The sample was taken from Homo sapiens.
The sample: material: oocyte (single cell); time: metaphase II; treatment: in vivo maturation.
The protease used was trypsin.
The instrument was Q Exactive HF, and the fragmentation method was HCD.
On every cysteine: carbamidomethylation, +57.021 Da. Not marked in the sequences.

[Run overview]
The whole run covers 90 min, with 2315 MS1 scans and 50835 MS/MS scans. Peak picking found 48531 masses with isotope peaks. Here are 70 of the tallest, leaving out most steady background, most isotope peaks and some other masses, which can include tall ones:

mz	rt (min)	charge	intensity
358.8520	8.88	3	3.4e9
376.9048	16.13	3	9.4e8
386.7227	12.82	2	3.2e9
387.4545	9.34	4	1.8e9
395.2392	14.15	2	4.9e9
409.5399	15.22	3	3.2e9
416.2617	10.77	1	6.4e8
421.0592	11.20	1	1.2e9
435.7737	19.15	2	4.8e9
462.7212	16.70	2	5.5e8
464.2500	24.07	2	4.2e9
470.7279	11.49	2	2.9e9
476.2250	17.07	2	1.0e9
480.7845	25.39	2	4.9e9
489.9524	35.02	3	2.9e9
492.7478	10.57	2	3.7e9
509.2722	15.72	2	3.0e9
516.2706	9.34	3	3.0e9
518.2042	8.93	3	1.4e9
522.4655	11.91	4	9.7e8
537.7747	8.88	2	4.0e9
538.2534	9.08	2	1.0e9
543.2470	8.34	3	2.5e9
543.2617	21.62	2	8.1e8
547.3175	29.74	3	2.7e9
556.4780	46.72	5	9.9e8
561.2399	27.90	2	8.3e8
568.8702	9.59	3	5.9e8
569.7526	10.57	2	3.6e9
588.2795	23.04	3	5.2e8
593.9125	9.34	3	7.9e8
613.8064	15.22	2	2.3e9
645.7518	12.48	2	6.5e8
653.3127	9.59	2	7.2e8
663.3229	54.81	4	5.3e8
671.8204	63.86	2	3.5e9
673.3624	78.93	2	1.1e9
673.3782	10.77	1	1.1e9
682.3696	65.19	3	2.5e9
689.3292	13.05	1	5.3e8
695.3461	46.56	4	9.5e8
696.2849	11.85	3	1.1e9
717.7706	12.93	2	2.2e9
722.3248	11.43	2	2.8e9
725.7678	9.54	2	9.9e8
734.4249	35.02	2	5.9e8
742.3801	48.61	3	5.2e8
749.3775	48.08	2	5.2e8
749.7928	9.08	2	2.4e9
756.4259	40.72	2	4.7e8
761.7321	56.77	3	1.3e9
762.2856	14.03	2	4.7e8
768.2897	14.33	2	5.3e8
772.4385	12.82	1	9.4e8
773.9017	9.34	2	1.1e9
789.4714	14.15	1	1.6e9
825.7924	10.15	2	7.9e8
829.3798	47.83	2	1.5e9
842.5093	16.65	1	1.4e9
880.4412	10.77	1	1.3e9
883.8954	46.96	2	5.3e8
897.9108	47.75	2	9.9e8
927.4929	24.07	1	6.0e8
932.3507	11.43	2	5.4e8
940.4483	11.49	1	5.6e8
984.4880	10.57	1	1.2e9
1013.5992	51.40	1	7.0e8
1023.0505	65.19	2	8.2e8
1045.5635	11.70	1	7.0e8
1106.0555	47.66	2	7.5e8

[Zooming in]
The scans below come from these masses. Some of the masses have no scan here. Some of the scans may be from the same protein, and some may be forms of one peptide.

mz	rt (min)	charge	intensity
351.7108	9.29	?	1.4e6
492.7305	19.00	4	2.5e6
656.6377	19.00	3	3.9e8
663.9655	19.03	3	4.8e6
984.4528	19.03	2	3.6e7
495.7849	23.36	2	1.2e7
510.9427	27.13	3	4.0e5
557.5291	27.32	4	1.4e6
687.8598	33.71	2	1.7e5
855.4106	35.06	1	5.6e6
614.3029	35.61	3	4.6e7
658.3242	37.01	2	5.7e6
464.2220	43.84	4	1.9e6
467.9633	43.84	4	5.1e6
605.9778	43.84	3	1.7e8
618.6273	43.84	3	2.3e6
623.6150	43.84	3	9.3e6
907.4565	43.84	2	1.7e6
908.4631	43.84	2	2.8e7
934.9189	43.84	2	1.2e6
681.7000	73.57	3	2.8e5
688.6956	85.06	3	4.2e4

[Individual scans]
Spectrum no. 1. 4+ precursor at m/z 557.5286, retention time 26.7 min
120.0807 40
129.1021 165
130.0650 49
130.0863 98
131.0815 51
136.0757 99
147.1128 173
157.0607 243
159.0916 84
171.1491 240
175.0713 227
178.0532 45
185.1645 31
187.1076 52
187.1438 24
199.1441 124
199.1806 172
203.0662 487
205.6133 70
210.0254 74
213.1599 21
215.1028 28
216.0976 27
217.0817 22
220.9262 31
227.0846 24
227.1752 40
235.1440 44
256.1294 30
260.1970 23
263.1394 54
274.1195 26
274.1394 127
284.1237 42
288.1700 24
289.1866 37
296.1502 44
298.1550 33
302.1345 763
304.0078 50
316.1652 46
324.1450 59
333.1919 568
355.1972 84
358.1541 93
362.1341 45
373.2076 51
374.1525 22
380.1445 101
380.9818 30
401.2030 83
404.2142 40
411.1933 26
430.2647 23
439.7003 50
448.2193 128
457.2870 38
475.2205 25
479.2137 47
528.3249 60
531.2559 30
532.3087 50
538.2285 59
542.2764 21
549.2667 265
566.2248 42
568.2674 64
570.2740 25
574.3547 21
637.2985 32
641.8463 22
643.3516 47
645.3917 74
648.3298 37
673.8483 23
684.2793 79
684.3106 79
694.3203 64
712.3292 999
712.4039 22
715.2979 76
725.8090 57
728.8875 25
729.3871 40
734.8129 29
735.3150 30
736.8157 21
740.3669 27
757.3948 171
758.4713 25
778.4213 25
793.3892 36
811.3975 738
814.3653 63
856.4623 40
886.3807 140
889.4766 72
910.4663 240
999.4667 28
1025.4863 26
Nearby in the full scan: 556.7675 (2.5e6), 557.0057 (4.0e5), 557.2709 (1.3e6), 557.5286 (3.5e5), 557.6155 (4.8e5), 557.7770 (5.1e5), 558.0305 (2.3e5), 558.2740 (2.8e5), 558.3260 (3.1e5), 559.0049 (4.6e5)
Top hit: M[Oxidation]PFPVN[Ammonia-loss]HGASSEDTLLKDAAK
Confidence in the match: 30%
Fragment annotation: F immonium at 120.08; y1-18 at 129.10; y1-17 at 130.09; y1 at 147.11; b2-18 at 227.08; y3 at 289.19; b3-18 at 374.15; y4 at 404.21; y8^2 at 430.26; y5 at 532.31; b5-18 at 570.27; y6 at 645.39; b20^3 at 694.32; y7 at 758.47; y16-18^2 at 811.40

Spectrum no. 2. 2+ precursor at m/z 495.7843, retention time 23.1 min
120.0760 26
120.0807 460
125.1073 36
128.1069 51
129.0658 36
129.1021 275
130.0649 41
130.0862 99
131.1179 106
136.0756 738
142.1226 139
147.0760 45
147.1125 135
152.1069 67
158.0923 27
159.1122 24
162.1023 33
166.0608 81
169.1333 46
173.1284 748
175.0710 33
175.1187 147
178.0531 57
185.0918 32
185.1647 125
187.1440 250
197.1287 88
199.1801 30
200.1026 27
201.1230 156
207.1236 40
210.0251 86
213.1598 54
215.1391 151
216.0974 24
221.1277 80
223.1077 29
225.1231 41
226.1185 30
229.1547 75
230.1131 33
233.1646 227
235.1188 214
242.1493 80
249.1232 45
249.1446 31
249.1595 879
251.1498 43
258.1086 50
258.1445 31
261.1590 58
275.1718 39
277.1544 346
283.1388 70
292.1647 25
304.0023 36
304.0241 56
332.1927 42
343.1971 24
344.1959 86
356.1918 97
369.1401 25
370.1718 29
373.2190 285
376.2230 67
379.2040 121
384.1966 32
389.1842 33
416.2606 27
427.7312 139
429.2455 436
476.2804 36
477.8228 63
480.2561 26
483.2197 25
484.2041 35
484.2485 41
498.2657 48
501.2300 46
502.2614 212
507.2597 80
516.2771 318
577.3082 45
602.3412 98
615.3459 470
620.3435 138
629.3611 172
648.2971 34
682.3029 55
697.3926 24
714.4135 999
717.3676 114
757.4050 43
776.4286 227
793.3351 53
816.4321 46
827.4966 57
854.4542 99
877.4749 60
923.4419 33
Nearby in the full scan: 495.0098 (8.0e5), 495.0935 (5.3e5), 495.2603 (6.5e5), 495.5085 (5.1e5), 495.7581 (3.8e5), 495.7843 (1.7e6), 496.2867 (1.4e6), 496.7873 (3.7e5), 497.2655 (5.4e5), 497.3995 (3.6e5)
Top hit: LTFISPGQK
Confidence in the match: 99%
Fragment annotation: F immonium at 120.08; y1-18 at 129.10; y1-17 at 130.09; y1 at 147.11; a2 at 187.14; b2-18 at 197.13; b2 at 215.14; y2-17 at 258.14; y2 at 275.17; internal PGQ at 283.14; y3 at 332.19; b3-18 at 344.20; internal SPGQ at 370.17; y4 at 429.25; y5-18 at 498.27; y5 at 516.28; y6 at 629.36; y7 at 776.43; y8 at 877.47

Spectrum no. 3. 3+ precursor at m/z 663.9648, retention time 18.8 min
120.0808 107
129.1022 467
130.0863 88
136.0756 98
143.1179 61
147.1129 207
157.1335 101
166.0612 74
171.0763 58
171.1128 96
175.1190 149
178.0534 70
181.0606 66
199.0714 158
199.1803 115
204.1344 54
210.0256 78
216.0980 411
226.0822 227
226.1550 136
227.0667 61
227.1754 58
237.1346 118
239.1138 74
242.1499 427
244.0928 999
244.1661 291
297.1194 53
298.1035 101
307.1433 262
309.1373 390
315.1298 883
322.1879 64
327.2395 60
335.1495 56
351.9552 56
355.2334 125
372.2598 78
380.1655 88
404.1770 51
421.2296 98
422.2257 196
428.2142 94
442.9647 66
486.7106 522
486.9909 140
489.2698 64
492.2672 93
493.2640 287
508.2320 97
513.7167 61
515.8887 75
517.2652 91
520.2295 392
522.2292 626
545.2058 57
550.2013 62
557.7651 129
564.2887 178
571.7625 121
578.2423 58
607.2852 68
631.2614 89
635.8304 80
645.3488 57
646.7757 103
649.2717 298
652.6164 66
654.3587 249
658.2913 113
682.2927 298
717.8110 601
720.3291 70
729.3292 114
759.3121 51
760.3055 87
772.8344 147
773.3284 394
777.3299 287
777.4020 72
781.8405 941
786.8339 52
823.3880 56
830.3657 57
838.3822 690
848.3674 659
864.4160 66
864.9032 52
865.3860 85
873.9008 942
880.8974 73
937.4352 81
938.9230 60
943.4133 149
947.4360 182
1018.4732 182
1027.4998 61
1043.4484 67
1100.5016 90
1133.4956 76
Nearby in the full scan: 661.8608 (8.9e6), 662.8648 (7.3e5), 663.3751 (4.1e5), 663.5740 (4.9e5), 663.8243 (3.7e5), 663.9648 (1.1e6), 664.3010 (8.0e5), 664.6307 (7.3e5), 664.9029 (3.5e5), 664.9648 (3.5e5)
Top hit: NEAIQAAHDAVAQEGQCR with a sodium ion in place of a proton (+21.982 Da); the site is not settled
Confidence in the match: 90%
Fragment annotation: internal AV-28 at 143.12; internal AV at 171.11; y1 at 175.12; a2 at 216.10; b2-18 at 226.08; b2-17 at 227.07; internal IQ at 242.15; b2 at 244.09; b3-18 at 297.12; b3-17 at 298.10; b3 at 315.13; y2 at 335.15; y6-18^2 at 380.17; b4 at 428.21; b9^2 at 486.71; b10-17^2 at 513.72; y4 at 520.23; b10^2 at 522.23; b11^2 at 571.76; y10^2 at 578.24; b12^2 at 607.29; y5-18 at 631.26; y11^2 at 646.78; y5 at 649.27; precursor-17^3 at 658.29; y12^2 at 682.29; y13^2 at 717.81; y6-17 at 760.31; y14-18^2 at 772.83; y14-17^2 at 773.33; y6 at 777.33; y14^2 at 781.84; y15^2 at 838.38; y7 at 848.37; y16-18^2 at 864.90; y16-17^2 at 865.39; y16^2 at 873.90; y8 at 947.44; y9 at 1018.47; b10 at 1043.45

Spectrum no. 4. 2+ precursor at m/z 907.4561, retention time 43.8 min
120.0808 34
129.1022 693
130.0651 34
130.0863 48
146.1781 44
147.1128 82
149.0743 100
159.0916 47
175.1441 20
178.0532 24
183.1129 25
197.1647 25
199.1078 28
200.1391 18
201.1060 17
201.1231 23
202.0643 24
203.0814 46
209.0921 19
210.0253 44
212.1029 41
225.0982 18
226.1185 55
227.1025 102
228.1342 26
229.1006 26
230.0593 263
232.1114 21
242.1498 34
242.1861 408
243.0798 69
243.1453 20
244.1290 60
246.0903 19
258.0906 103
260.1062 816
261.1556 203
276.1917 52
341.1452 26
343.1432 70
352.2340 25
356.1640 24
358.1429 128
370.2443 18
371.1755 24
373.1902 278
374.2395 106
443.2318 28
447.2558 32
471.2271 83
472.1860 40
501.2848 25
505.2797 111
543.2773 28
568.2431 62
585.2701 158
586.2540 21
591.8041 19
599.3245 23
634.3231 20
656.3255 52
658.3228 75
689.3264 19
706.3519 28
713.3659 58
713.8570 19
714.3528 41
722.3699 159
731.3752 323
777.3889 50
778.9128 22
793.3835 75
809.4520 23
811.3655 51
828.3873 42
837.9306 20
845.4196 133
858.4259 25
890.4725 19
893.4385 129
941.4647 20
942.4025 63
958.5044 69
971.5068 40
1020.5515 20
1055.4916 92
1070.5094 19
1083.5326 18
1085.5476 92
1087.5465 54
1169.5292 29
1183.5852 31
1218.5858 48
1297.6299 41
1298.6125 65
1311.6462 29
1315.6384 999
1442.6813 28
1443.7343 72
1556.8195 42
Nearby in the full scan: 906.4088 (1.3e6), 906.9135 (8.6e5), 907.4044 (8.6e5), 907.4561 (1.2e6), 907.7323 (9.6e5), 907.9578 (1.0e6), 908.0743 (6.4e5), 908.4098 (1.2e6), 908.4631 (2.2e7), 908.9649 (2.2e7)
Top hit: MQLKPM[Oxidation]E[Dehydrated]INPEMLNK
Confidence in the match: 45%
Fragment annotation: y1-18 at 129.10; y1-17 at 130.09; y1 at 147.11; a2 at 232.11; b2-17 at 243.08; y2-18 at 243.15; y2-17 at 244.13; b2 at 260.11; y2 at 261.16; internal NPE at 341.15; b3-17 at 356.16; internal PEM at 358.14; internal QLK at 370.24; b3 at 373.19; y3 at 374.24; internal PEML at 471.23; internal NPEM at 472.19; b4 at 501.28; y4 at 505.28; internal PEMLN at 585.27; y5 at 634.32; y6-18 at 713.37; y6-17 at 714.35; y6 at 731.38; y7-17 at 828.39; y7 at 845.42; y8 at 958.50; b9 at 1083.53

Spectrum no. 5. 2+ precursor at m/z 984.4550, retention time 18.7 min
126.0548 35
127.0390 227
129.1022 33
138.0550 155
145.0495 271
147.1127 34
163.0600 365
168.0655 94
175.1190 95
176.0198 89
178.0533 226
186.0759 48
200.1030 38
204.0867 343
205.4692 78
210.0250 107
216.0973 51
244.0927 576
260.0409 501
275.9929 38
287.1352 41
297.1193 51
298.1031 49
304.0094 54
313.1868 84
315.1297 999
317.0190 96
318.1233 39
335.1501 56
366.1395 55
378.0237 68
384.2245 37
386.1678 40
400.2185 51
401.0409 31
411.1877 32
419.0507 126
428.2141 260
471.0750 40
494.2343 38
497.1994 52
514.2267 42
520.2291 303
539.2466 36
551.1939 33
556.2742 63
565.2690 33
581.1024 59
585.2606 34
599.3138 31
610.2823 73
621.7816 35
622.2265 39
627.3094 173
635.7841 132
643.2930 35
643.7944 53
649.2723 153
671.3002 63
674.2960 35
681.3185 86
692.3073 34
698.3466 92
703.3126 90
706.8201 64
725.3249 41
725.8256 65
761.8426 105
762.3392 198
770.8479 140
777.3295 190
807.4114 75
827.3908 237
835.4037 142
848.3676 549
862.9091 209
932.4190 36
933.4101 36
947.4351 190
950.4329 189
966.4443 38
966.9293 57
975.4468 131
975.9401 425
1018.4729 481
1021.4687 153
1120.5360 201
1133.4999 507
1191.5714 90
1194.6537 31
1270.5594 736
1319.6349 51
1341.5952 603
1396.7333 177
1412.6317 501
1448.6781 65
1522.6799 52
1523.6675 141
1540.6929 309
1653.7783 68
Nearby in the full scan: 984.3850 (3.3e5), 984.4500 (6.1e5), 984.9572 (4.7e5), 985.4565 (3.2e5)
Relative to scan 3, the neutral mass is about 21.98 Da lighter. The peaks in common include that scan's y1, y2, y4, y5, y6, y7, y8 and y9. Moved by the same mass, divided by the ion's charge: scan 3's b10 to 1021.47, y11^2 to 635.78, y12^2 to 671.30, y13^2 to 706.82, y14^2 to 770.85.
Top hit: NEAIQAAHDAVAQEGQCR
Confidence in the match: 99%
Fragment annotation: y1 at 175.12; internal QA at 200.10; a2 at 216.10; b2 at 244.09; a3 at 287.14; b3-18 at 297.12; b3-17 at 298.10; internal AIQ at 313.19; b3 at 315.13; y2-17 at 318.12; y2 at 335.15; internal AIQA at 384.22; internal AQEG at 386.17; a4 at 400.22; b4-17 at 411.19; b4 at 428.21; y4 at 520.23; b5-17 at 539.25; b5 at 556.27; a6 at 599.31; b6-17 at 610.28; b6 at 627.31; y11^2 at 635.78; y5 at 649.27; y12^2 at 671.30; b7-17 at 681.32; b7 at 698.35; y13^2 at 706.82; y14-18^2 at 761.84; y14-17^2 at 762.34; y14^2 at 770.85; y6 at 777.33; a8 at 807.41; y15^2 at 827.39; b8 at 835.40; y7 at 848.37; y16^2 at 862.91; b9-18 at 932.42; b9-17 at 933.41; y8 at 947.44; b9 at 950.43; precursor-18^2 at 975.45; precursor-17^2 at 975.94; y9 at 1018.47; b10 at 1021.47; b11 at 1120.54; y10 at 1133.50; b12 at 1191.57; y11 at 1270.56; b13 at 1319.63; y12 at 1341.60; y13 at 1412.63; b14 at 1448.68; y14-18 at 1522.68; y14-17 at 1523.67; y14 at 1540.69; y15 at 1653.78

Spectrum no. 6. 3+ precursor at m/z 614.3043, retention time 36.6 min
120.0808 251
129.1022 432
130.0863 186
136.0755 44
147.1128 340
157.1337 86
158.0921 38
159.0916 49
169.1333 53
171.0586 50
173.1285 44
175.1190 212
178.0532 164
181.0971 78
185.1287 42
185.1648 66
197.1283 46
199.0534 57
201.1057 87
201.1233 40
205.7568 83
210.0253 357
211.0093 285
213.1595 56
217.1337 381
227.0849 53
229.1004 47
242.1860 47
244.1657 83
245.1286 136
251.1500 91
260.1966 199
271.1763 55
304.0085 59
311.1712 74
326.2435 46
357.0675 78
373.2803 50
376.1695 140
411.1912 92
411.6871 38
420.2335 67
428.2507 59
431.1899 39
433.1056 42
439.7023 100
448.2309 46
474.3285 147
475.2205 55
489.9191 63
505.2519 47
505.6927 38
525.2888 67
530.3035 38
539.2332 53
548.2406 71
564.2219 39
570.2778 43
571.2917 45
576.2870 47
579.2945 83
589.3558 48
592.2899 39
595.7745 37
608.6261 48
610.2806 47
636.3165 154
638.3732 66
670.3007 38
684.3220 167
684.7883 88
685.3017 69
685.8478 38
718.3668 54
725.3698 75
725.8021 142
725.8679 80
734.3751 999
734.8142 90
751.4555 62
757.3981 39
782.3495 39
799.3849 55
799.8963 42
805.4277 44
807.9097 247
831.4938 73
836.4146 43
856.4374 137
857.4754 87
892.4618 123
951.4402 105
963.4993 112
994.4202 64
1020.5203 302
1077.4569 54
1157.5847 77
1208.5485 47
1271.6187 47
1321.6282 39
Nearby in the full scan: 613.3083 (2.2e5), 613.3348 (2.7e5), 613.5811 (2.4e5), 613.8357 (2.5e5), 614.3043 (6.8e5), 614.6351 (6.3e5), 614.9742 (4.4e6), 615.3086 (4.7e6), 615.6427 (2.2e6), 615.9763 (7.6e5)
Top hit: no reliable match

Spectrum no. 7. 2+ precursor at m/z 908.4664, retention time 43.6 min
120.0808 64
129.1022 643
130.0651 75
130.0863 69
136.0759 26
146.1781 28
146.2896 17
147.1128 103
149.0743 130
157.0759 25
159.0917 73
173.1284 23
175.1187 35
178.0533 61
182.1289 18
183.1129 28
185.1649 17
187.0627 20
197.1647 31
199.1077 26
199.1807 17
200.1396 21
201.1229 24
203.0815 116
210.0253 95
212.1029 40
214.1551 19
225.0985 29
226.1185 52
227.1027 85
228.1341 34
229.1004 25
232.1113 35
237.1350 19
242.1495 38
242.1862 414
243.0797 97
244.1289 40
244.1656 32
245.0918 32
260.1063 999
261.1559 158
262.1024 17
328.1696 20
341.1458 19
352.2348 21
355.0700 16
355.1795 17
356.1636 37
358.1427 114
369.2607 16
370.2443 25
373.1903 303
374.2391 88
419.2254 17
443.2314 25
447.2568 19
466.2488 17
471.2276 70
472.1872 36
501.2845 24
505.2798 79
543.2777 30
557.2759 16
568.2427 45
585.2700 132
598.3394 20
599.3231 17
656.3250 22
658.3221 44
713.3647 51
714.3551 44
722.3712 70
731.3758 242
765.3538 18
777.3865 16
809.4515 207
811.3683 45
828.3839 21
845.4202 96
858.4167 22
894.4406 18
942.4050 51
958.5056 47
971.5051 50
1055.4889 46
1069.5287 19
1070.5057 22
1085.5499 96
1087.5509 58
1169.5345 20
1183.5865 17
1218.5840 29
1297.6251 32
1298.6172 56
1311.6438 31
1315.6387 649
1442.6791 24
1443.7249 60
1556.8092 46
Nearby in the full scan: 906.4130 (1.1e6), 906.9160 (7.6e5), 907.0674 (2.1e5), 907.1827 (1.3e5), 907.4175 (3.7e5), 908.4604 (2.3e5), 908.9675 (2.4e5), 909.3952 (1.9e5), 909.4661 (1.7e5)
Top hit: MQLKPMEINPEMLNK
Confidence in the match: 99%
Fragment annotation: y1-18 at 129.10; y1-17 at 130.09; y1 at 147.11; internal PE-28 at 199.11; internal IN-28 at 200.14; internal NP at 212.10; internal QL-28 at 214.16; internal PE at 227.10; internal IN at 228.13; internal PM at 229.10; a2 at 232.11; internal QL at 242.15; internal LK at 242.19; b2-17 at 243.08; y2-17 at 244.13; b2 at 260.11; y2 at 261.16; internal NPE at 341.15; b3-18 at 355.18; b3-17 at 356.16; internal PME at 358.14; internal QLK at 370.24; b3 at 373.19; y3 at 374.24; internal PMEI at 471.23; internal NPEM at 472.19; b4 at 501.28; y4 at 505.28; b9^2 at 543.28; internal PMEIN at 585.27; b5 at 598.34; b11^2 at 656.33; y11^2 at 658.32; y6-18 at 713.36; y6-17 at 714.36; y12^2 at 722.37; y6 at 731.38; y7-17 at 828.38; y7 at 845.42; b7 at 858.42; y8 at 958.51; b8 at 971.51; y9-18 at 1069.53; b9 at 1085.55; y9 at 1087.55; y10 at 1218.58; y11-18 at 1297.63; y11-17 at 1298.62; b11 at 1311.64; y11 at 1315.64; b12 at 1442.68; y12 at 1443.72; y13 at 1556.81

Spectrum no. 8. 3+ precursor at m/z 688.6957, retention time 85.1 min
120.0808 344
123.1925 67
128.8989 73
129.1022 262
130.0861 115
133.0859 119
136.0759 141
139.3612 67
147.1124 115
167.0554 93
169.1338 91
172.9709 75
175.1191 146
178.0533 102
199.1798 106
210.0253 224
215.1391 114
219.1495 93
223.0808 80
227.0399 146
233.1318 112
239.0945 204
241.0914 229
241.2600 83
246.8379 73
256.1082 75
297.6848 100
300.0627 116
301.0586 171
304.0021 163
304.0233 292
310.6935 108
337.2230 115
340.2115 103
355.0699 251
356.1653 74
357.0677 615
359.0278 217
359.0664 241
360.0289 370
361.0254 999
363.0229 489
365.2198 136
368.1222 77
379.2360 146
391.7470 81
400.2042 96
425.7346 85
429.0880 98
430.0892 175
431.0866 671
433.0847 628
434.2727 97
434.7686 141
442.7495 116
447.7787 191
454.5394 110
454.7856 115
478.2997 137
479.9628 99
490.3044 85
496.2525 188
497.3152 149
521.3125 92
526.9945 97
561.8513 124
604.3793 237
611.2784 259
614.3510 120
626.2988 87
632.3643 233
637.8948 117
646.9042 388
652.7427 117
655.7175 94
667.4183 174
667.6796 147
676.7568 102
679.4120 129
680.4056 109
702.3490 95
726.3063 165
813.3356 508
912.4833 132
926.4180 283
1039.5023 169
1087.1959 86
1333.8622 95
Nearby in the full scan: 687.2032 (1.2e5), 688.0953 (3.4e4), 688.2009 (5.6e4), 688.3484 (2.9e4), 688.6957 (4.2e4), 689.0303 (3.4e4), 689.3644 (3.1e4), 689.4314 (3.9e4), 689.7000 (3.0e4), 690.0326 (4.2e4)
Top hit: M[Oxidation]TVSLPGPILLLSDDSSFR
Confidence in the match: 90%
Fragment annotation: F immonium at 120.08; y1 at 175.12; y4 at 496.25; y5 at 611.28; b7 at 702.35; y6 at 726.31; y7 at 813.34; b9 at 912.48; y8 at 926.42; y9 at 1039.50

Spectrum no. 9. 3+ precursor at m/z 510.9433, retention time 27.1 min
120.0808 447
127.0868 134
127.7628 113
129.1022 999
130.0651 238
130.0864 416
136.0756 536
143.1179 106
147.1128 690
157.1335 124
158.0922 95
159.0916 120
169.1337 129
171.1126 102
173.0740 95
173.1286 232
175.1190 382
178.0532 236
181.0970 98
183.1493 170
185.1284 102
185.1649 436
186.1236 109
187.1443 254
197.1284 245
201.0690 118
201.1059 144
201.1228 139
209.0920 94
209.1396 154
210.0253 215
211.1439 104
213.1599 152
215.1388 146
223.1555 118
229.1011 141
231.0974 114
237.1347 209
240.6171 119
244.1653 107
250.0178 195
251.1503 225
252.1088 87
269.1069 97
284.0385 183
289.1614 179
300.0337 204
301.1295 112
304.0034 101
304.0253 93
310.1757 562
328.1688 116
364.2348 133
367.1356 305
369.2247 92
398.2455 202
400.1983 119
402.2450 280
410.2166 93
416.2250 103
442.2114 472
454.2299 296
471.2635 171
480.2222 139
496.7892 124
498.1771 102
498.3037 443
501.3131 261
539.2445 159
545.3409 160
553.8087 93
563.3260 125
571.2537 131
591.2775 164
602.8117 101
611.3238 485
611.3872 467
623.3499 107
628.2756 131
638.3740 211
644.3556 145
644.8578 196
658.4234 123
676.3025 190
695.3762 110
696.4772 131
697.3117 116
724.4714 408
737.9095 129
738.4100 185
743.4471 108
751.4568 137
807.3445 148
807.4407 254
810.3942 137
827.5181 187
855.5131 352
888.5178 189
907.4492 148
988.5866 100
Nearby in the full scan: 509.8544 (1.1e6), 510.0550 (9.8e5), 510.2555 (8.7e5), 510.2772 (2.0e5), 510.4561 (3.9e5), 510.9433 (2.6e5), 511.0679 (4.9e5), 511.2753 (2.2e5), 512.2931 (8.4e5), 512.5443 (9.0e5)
Top hit: RLVELLMHNDYK
Confidence in the match: 99%
Fragment annotation: b2-17^2 at 127.09; y1-18 at 129.10; y1-17 at 130.09; Y immonium at 136.08; y1 at 147.11; y2 at 310.18; internal HND at 367.14; b8^2 at 496.79; internal MHND at 498.18; b4 at 498.30; y4 at 539.24; b9^2 at 553.81; b10-17^2 at 602.81; b10^2 at 611.32; b5 at 611.39; y5 at 676.30; a6 at 696.48; b6 at 724.47; y6 at 807.34; a7 at 827.52; b7 at 855.51

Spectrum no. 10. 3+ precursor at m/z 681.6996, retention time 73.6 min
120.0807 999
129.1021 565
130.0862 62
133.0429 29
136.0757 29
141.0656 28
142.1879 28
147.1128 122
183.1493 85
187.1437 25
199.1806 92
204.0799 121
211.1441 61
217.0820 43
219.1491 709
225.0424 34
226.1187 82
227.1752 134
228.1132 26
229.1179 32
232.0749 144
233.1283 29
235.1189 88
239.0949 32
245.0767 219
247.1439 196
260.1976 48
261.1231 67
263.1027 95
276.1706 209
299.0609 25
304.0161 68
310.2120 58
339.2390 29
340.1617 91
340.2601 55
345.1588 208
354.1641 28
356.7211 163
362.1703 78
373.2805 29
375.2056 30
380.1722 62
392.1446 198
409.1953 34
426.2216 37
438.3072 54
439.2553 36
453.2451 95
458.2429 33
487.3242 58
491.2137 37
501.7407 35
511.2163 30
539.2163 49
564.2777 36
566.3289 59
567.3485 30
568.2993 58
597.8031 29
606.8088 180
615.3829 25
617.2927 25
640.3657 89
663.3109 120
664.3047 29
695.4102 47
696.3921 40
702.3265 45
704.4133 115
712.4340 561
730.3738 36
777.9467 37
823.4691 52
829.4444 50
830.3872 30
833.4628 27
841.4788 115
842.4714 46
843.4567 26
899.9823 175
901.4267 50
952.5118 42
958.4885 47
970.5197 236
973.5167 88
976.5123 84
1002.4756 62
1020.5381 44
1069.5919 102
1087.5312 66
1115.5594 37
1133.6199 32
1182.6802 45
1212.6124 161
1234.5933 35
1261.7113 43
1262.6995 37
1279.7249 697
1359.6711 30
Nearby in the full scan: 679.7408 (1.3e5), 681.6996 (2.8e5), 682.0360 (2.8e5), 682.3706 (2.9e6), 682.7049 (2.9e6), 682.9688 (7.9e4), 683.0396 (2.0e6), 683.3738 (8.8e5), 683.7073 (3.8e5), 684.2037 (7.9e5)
Top hit: CALLLLFPLTAQHENFR
Confidence in the match: 98%
Fragment annotation: F immonium at 120.08; a1 at 133.04; a2 at 204.08; b2 at 232.07; internal LLL at 340.26; b3 at 345.16; b4 at 458.24; internal LLLF at 487.32; y8^2 at 501.74; y10-18^2 at 597.80; y10^2 at 606.81; y5 at 702.33; y6 at 830.39; y7 at 901.43; y8 at 1002.48; y9 at 1115.56; y10 at 1212.61; y11 at 1359.67

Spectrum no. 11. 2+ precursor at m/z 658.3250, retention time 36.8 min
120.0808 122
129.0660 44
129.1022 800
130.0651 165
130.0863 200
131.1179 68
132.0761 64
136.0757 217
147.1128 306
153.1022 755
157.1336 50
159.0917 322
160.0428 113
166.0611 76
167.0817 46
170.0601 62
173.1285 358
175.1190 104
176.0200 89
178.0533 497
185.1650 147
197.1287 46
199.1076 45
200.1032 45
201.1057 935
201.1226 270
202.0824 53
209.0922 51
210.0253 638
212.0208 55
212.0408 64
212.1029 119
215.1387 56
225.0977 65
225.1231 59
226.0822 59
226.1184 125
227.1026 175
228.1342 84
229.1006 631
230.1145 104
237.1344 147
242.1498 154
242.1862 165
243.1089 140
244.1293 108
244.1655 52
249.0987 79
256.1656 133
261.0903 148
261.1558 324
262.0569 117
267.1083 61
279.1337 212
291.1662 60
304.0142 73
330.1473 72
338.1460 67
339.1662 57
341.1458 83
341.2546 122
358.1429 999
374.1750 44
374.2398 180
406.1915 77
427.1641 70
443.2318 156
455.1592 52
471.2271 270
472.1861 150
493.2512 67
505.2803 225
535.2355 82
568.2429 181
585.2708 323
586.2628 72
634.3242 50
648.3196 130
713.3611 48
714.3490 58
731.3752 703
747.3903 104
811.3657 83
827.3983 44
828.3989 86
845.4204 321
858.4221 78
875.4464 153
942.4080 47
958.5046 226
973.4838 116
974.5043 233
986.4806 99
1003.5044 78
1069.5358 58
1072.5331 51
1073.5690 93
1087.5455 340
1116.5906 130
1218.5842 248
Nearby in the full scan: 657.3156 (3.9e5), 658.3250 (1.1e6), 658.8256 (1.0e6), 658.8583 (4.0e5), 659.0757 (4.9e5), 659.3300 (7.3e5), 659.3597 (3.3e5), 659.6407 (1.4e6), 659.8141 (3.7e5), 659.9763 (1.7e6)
Relative to scan 7, this peptide measures about 500.28 Da lighter. The peaks in common include that scan's y2, y3, y4, y6, y7, y8, y9 and y10. Shifted by that mass: that scan's b7 to 358.14 (b3 here), b8 to 471.23 (b4 here), b9 to 585.27 (b5 here), b11 to 811.37 (b7 here), b12 to 942.41 (b8 here).
Top hit: PMEINPEMLNK
Confidence in the match: 99%
Fragment annotation: y1-18 at 129.10; y1-17 at 130.09; y1 at 147.11; internal PE-28 at 199.11; a2 at 201.11; internal PE-18 at 209.09; internal NP at 212.10; internal PE at 227.10; internal IN at 228.13; b2 at 229.10; y2-17 at 244.13; internal ME at 261.09; y2 at 261.16; a3 at 330.15; internal NPE at 341.15; b3 at 358.14; internal MEI at 374.18; y3 at 374.24; a4 at 443.23; b4 at 471.23; internal NPEM at 472.19; y4 at 505.28; b5-17 at 568.24; b5 at 585.27; y5 at 634.32; y6-18 at 713.36; y6-17 at 714.35; y6 at 731.38; b7 at 811.37; y7-17 at 828.40; y7 at 845.42; b8 at 942.41; y8 at 958.50; y9-18 at 1069.54; y9 at 1087.55; y10 at 1218.58

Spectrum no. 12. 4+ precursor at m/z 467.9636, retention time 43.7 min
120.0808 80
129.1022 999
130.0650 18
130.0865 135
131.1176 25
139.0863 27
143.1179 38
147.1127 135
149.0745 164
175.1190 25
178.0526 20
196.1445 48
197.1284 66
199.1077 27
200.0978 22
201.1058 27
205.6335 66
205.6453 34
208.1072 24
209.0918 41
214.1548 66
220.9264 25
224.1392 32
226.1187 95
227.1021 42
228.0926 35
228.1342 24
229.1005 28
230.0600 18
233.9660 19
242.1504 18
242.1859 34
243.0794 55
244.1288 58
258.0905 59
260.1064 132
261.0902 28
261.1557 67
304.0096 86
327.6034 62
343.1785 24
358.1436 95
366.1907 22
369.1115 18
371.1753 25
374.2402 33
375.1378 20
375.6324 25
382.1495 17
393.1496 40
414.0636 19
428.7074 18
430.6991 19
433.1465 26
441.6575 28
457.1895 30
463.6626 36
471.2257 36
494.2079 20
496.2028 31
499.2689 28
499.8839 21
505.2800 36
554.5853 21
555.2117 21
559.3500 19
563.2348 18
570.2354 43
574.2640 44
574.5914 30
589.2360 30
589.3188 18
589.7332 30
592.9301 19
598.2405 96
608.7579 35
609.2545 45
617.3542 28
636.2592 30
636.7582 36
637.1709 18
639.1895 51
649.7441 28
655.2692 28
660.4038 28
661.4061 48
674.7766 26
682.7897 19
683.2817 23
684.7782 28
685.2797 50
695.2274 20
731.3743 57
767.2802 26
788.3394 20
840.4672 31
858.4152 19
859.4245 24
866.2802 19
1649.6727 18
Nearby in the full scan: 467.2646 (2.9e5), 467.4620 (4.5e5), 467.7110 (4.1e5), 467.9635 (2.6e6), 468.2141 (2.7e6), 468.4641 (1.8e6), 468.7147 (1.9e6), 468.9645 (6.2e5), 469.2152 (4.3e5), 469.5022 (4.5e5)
Relative to scan 7, the neutral mass is about 52.91 Da heavier. The peaks in common include scan 7's b2, y1, y2, y3, y4 and y6. Shifted by that mass, divided by the ion's charge: scan 7's y11^2 to 684.78.
Top hit: MQLKPMEINPEMLNK + an iron(III) ion in place of three protons (+52.911 Da) (site open)
Confidence in the match: 90%
Fragment annotation: y1-18 at 129.10; y1-17 at 130.09; y1 at 147.11; b2-17 at 243.08; y2-17 at 244.13; b2 at 260.11; y2 at 261.16; y6^2 at 366.19; y3 at 374.24; y4 at 505.28; b10-18^2 at 609.25; y11^2 at 684.78; y6 at 731.37

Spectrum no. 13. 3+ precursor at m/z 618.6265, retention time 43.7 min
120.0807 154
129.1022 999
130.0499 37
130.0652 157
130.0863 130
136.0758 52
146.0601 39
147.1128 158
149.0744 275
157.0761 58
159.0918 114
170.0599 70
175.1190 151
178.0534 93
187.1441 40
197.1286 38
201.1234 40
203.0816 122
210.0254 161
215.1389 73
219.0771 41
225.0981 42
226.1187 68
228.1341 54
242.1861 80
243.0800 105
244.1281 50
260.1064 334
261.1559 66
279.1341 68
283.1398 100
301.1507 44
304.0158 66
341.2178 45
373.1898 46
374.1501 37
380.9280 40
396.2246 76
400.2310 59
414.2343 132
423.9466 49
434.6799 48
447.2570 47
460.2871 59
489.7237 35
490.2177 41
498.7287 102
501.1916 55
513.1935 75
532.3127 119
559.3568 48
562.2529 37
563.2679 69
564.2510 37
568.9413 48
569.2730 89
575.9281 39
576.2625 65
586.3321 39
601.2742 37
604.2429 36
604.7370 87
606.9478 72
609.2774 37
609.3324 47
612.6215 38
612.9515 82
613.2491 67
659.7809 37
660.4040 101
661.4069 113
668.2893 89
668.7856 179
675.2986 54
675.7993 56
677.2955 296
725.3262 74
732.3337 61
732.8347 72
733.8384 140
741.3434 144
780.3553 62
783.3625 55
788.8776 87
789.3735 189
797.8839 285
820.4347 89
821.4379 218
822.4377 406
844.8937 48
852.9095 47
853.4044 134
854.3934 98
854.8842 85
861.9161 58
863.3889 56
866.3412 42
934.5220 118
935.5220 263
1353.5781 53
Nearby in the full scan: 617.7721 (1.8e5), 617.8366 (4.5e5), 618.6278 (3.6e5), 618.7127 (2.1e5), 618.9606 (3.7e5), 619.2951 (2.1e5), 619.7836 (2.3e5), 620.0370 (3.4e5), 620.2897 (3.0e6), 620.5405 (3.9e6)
Relative to scan 7, this peptide measures about 37.94 Da heavier. Shared peaks include scan 7's b2, b3, y1 and y2. Moved by the same mass, divided by the ion's charge: that scan's b9^2 to 562.25, b11^2 to 675.30, y11 to 1353.58, y11^2 to 677.30, y12^2 to 741.34.
Top hit: MQLKPMEINPEMLNK, carrying a calcium ion in place of two protons (+37.947 Da) at an undetermined site
Confidence in the match: 90%
Fragment annotation: y1-18 at 129.10; y1-17 at 130.09; y1 at 147.11; b2-17 at 243.08; y2-17 at 244.13; b2 at 260.11; y2 at 261.16; b3 at 373.19; b9^2 at 562.25; precursor-18^3 at 612.62; precursor-17^3 at 612.95; y11-18^2 at 668.29; y11-17^2 at 668.79; b11^2 at 675.30; b11^2 M+1 at 675.80; y11^2 at 677.30; y12-18^2 at 732.33; y12-17^2 at 732.83; y12^2 at 741.34; y13-18^2 at 788.88; y13-17^2 at 789.37; y13^2 at 797.88; y14-18^2 at 852.91; y14-17^2 at 853.40; y14^2 at 861.92; y11 at 1353.58

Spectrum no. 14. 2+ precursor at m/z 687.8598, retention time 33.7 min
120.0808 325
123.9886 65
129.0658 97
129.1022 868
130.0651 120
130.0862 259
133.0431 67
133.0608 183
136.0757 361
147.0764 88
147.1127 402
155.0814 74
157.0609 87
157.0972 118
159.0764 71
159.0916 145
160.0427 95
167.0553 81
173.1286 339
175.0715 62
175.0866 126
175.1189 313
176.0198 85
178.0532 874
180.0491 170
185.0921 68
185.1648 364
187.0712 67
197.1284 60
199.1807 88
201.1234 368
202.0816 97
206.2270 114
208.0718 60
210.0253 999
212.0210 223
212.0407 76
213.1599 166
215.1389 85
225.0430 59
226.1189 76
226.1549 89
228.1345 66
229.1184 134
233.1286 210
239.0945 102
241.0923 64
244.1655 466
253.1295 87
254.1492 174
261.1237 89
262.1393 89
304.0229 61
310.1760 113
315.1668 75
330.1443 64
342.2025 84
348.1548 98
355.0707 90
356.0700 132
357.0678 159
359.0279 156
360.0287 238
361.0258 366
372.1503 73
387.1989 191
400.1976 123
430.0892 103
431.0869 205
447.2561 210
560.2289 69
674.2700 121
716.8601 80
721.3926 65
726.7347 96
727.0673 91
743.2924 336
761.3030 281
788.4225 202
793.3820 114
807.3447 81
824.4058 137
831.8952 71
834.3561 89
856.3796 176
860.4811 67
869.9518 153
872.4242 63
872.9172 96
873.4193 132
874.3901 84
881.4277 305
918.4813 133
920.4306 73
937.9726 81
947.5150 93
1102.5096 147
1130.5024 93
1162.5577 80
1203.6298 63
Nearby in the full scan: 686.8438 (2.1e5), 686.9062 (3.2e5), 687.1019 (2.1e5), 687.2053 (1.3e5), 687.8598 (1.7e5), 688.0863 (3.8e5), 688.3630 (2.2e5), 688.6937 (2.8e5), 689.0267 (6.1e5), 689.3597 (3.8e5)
Relative to scan 9, this peptide measures about 156.10 Da lighter. The peaks in common include that scan's y1, y2 and y6. Shifted by that mass: scan 9's b4 to 342.20 (b3 here).
Top hit: LVELLMHNDYK
Confidence in the match: 90%
Fragment annotation: y1-18 at 129.10; y1-17 at 130.09; Y immonium at 136.08; y1 at 147.11; a2 at 185.16; b2 at 213.16; y2 at 310.18; y5-17^2 at 330.14; b3 at 342.20; y6 at 807.34; y7 at 920.43; y9 at 1162.56

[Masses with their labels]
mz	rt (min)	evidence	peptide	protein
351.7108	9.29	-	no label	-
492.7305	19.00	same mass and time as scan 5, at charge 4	NEAIQAAHDAVAQEGQCR	UCHL1
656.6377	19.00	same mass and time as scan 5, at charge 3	NEAIQAAHDAVAQEGQCR	UCHL1
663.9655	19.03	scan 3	NEAIQAAHDAVAQEGQCR with a sodium ion in place of a proton (+21.982 Da); the site is not settled	UCHL1
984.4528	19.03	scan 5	NEAIQAAHDAVAQEGQCR	UCHL1
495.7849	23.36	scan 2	LTFISPGQK	ZP2
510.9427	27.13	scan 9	RLVELLMHNDYK	KPNA6 (or a close relative)
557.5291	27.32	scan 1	M[Oxidation]PFPVN[Ammonia-loss]HGASSEDTLLKDAAK (only a guess)	UCHL1, if the peptide is right
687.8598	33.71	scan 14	LVELLMHNDYK	KPNA6 (or a close relative)
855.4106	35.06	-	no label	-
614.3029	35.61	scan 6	no label	-
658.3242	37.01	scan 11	PMEINPEMLNK	UCHL1
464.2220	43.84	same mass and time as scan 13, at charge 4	MQLKPMEINPEMLNK plus a calcium ion in place of two protons (+37.947 Da), site not determined	UCHL1
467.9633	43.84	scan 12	MQLKPMEINPEMLNK and an iron(III) ion in place of three protons (+52.911 Da), position not fixed by the fragments	UCHL1
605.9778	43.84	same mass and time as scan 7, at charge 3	MQLKPMEINPEMLNK	UCHL1
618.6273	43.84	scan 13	MQLKPMEINPEMLNK and a calcium ion in place of two protons (+37.947 Da), position not fixed by the fragments	UCHL1
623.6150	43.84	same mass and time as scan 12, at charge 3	MQLKPMEINPEMLNK plus an iron(III) ion in place of three protons (+52.911 Da), site not determined	UCHL1
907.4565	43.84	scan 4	MQLKPM[Oxidation]E[Dehydrated]INPEMLNK (only a guess)	UCHL1, if the peptide is right
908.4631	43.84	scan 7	MQLKPMEINPEMLNK	UCHL1
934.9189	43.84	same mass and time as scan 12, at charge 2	MQLKPMEINPEMLNK, carrying an iron(III) ion in place of three protons (+52.911 Da) at an undetermined site	UCHL1
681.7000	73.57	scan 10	CALLLLFPLTAQHENFR	UCHL1
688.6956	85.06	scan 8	M[Oxidation]TVSLPGPILLLSDDSSFR	ZP2

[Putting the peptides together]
- Scans 2 and 8: 2 peptides of Zona pellucida sperm-binding protein 2 (ZP2, Q05996). These scans cover residues 244-252 and 652-670 of its 745 residues.
- Scans 3, 5, 7, 10, 11, 12 and 13: 4 peptides of Ubiquitin carboxyl-terminal hydrolase isozyme L1 (UCHL1, P09936). These scans cover residues 1-15, 47-63 and 136-153 of its 223 residues. Scans 1 and 4 may belong here too.
- Scans 9 and 14: 2 peptides of Importin subunit alpha-7 (KPNA6, O60684). These scans cover residues 298-309 of its 536 residues. Each could also come from a close relative.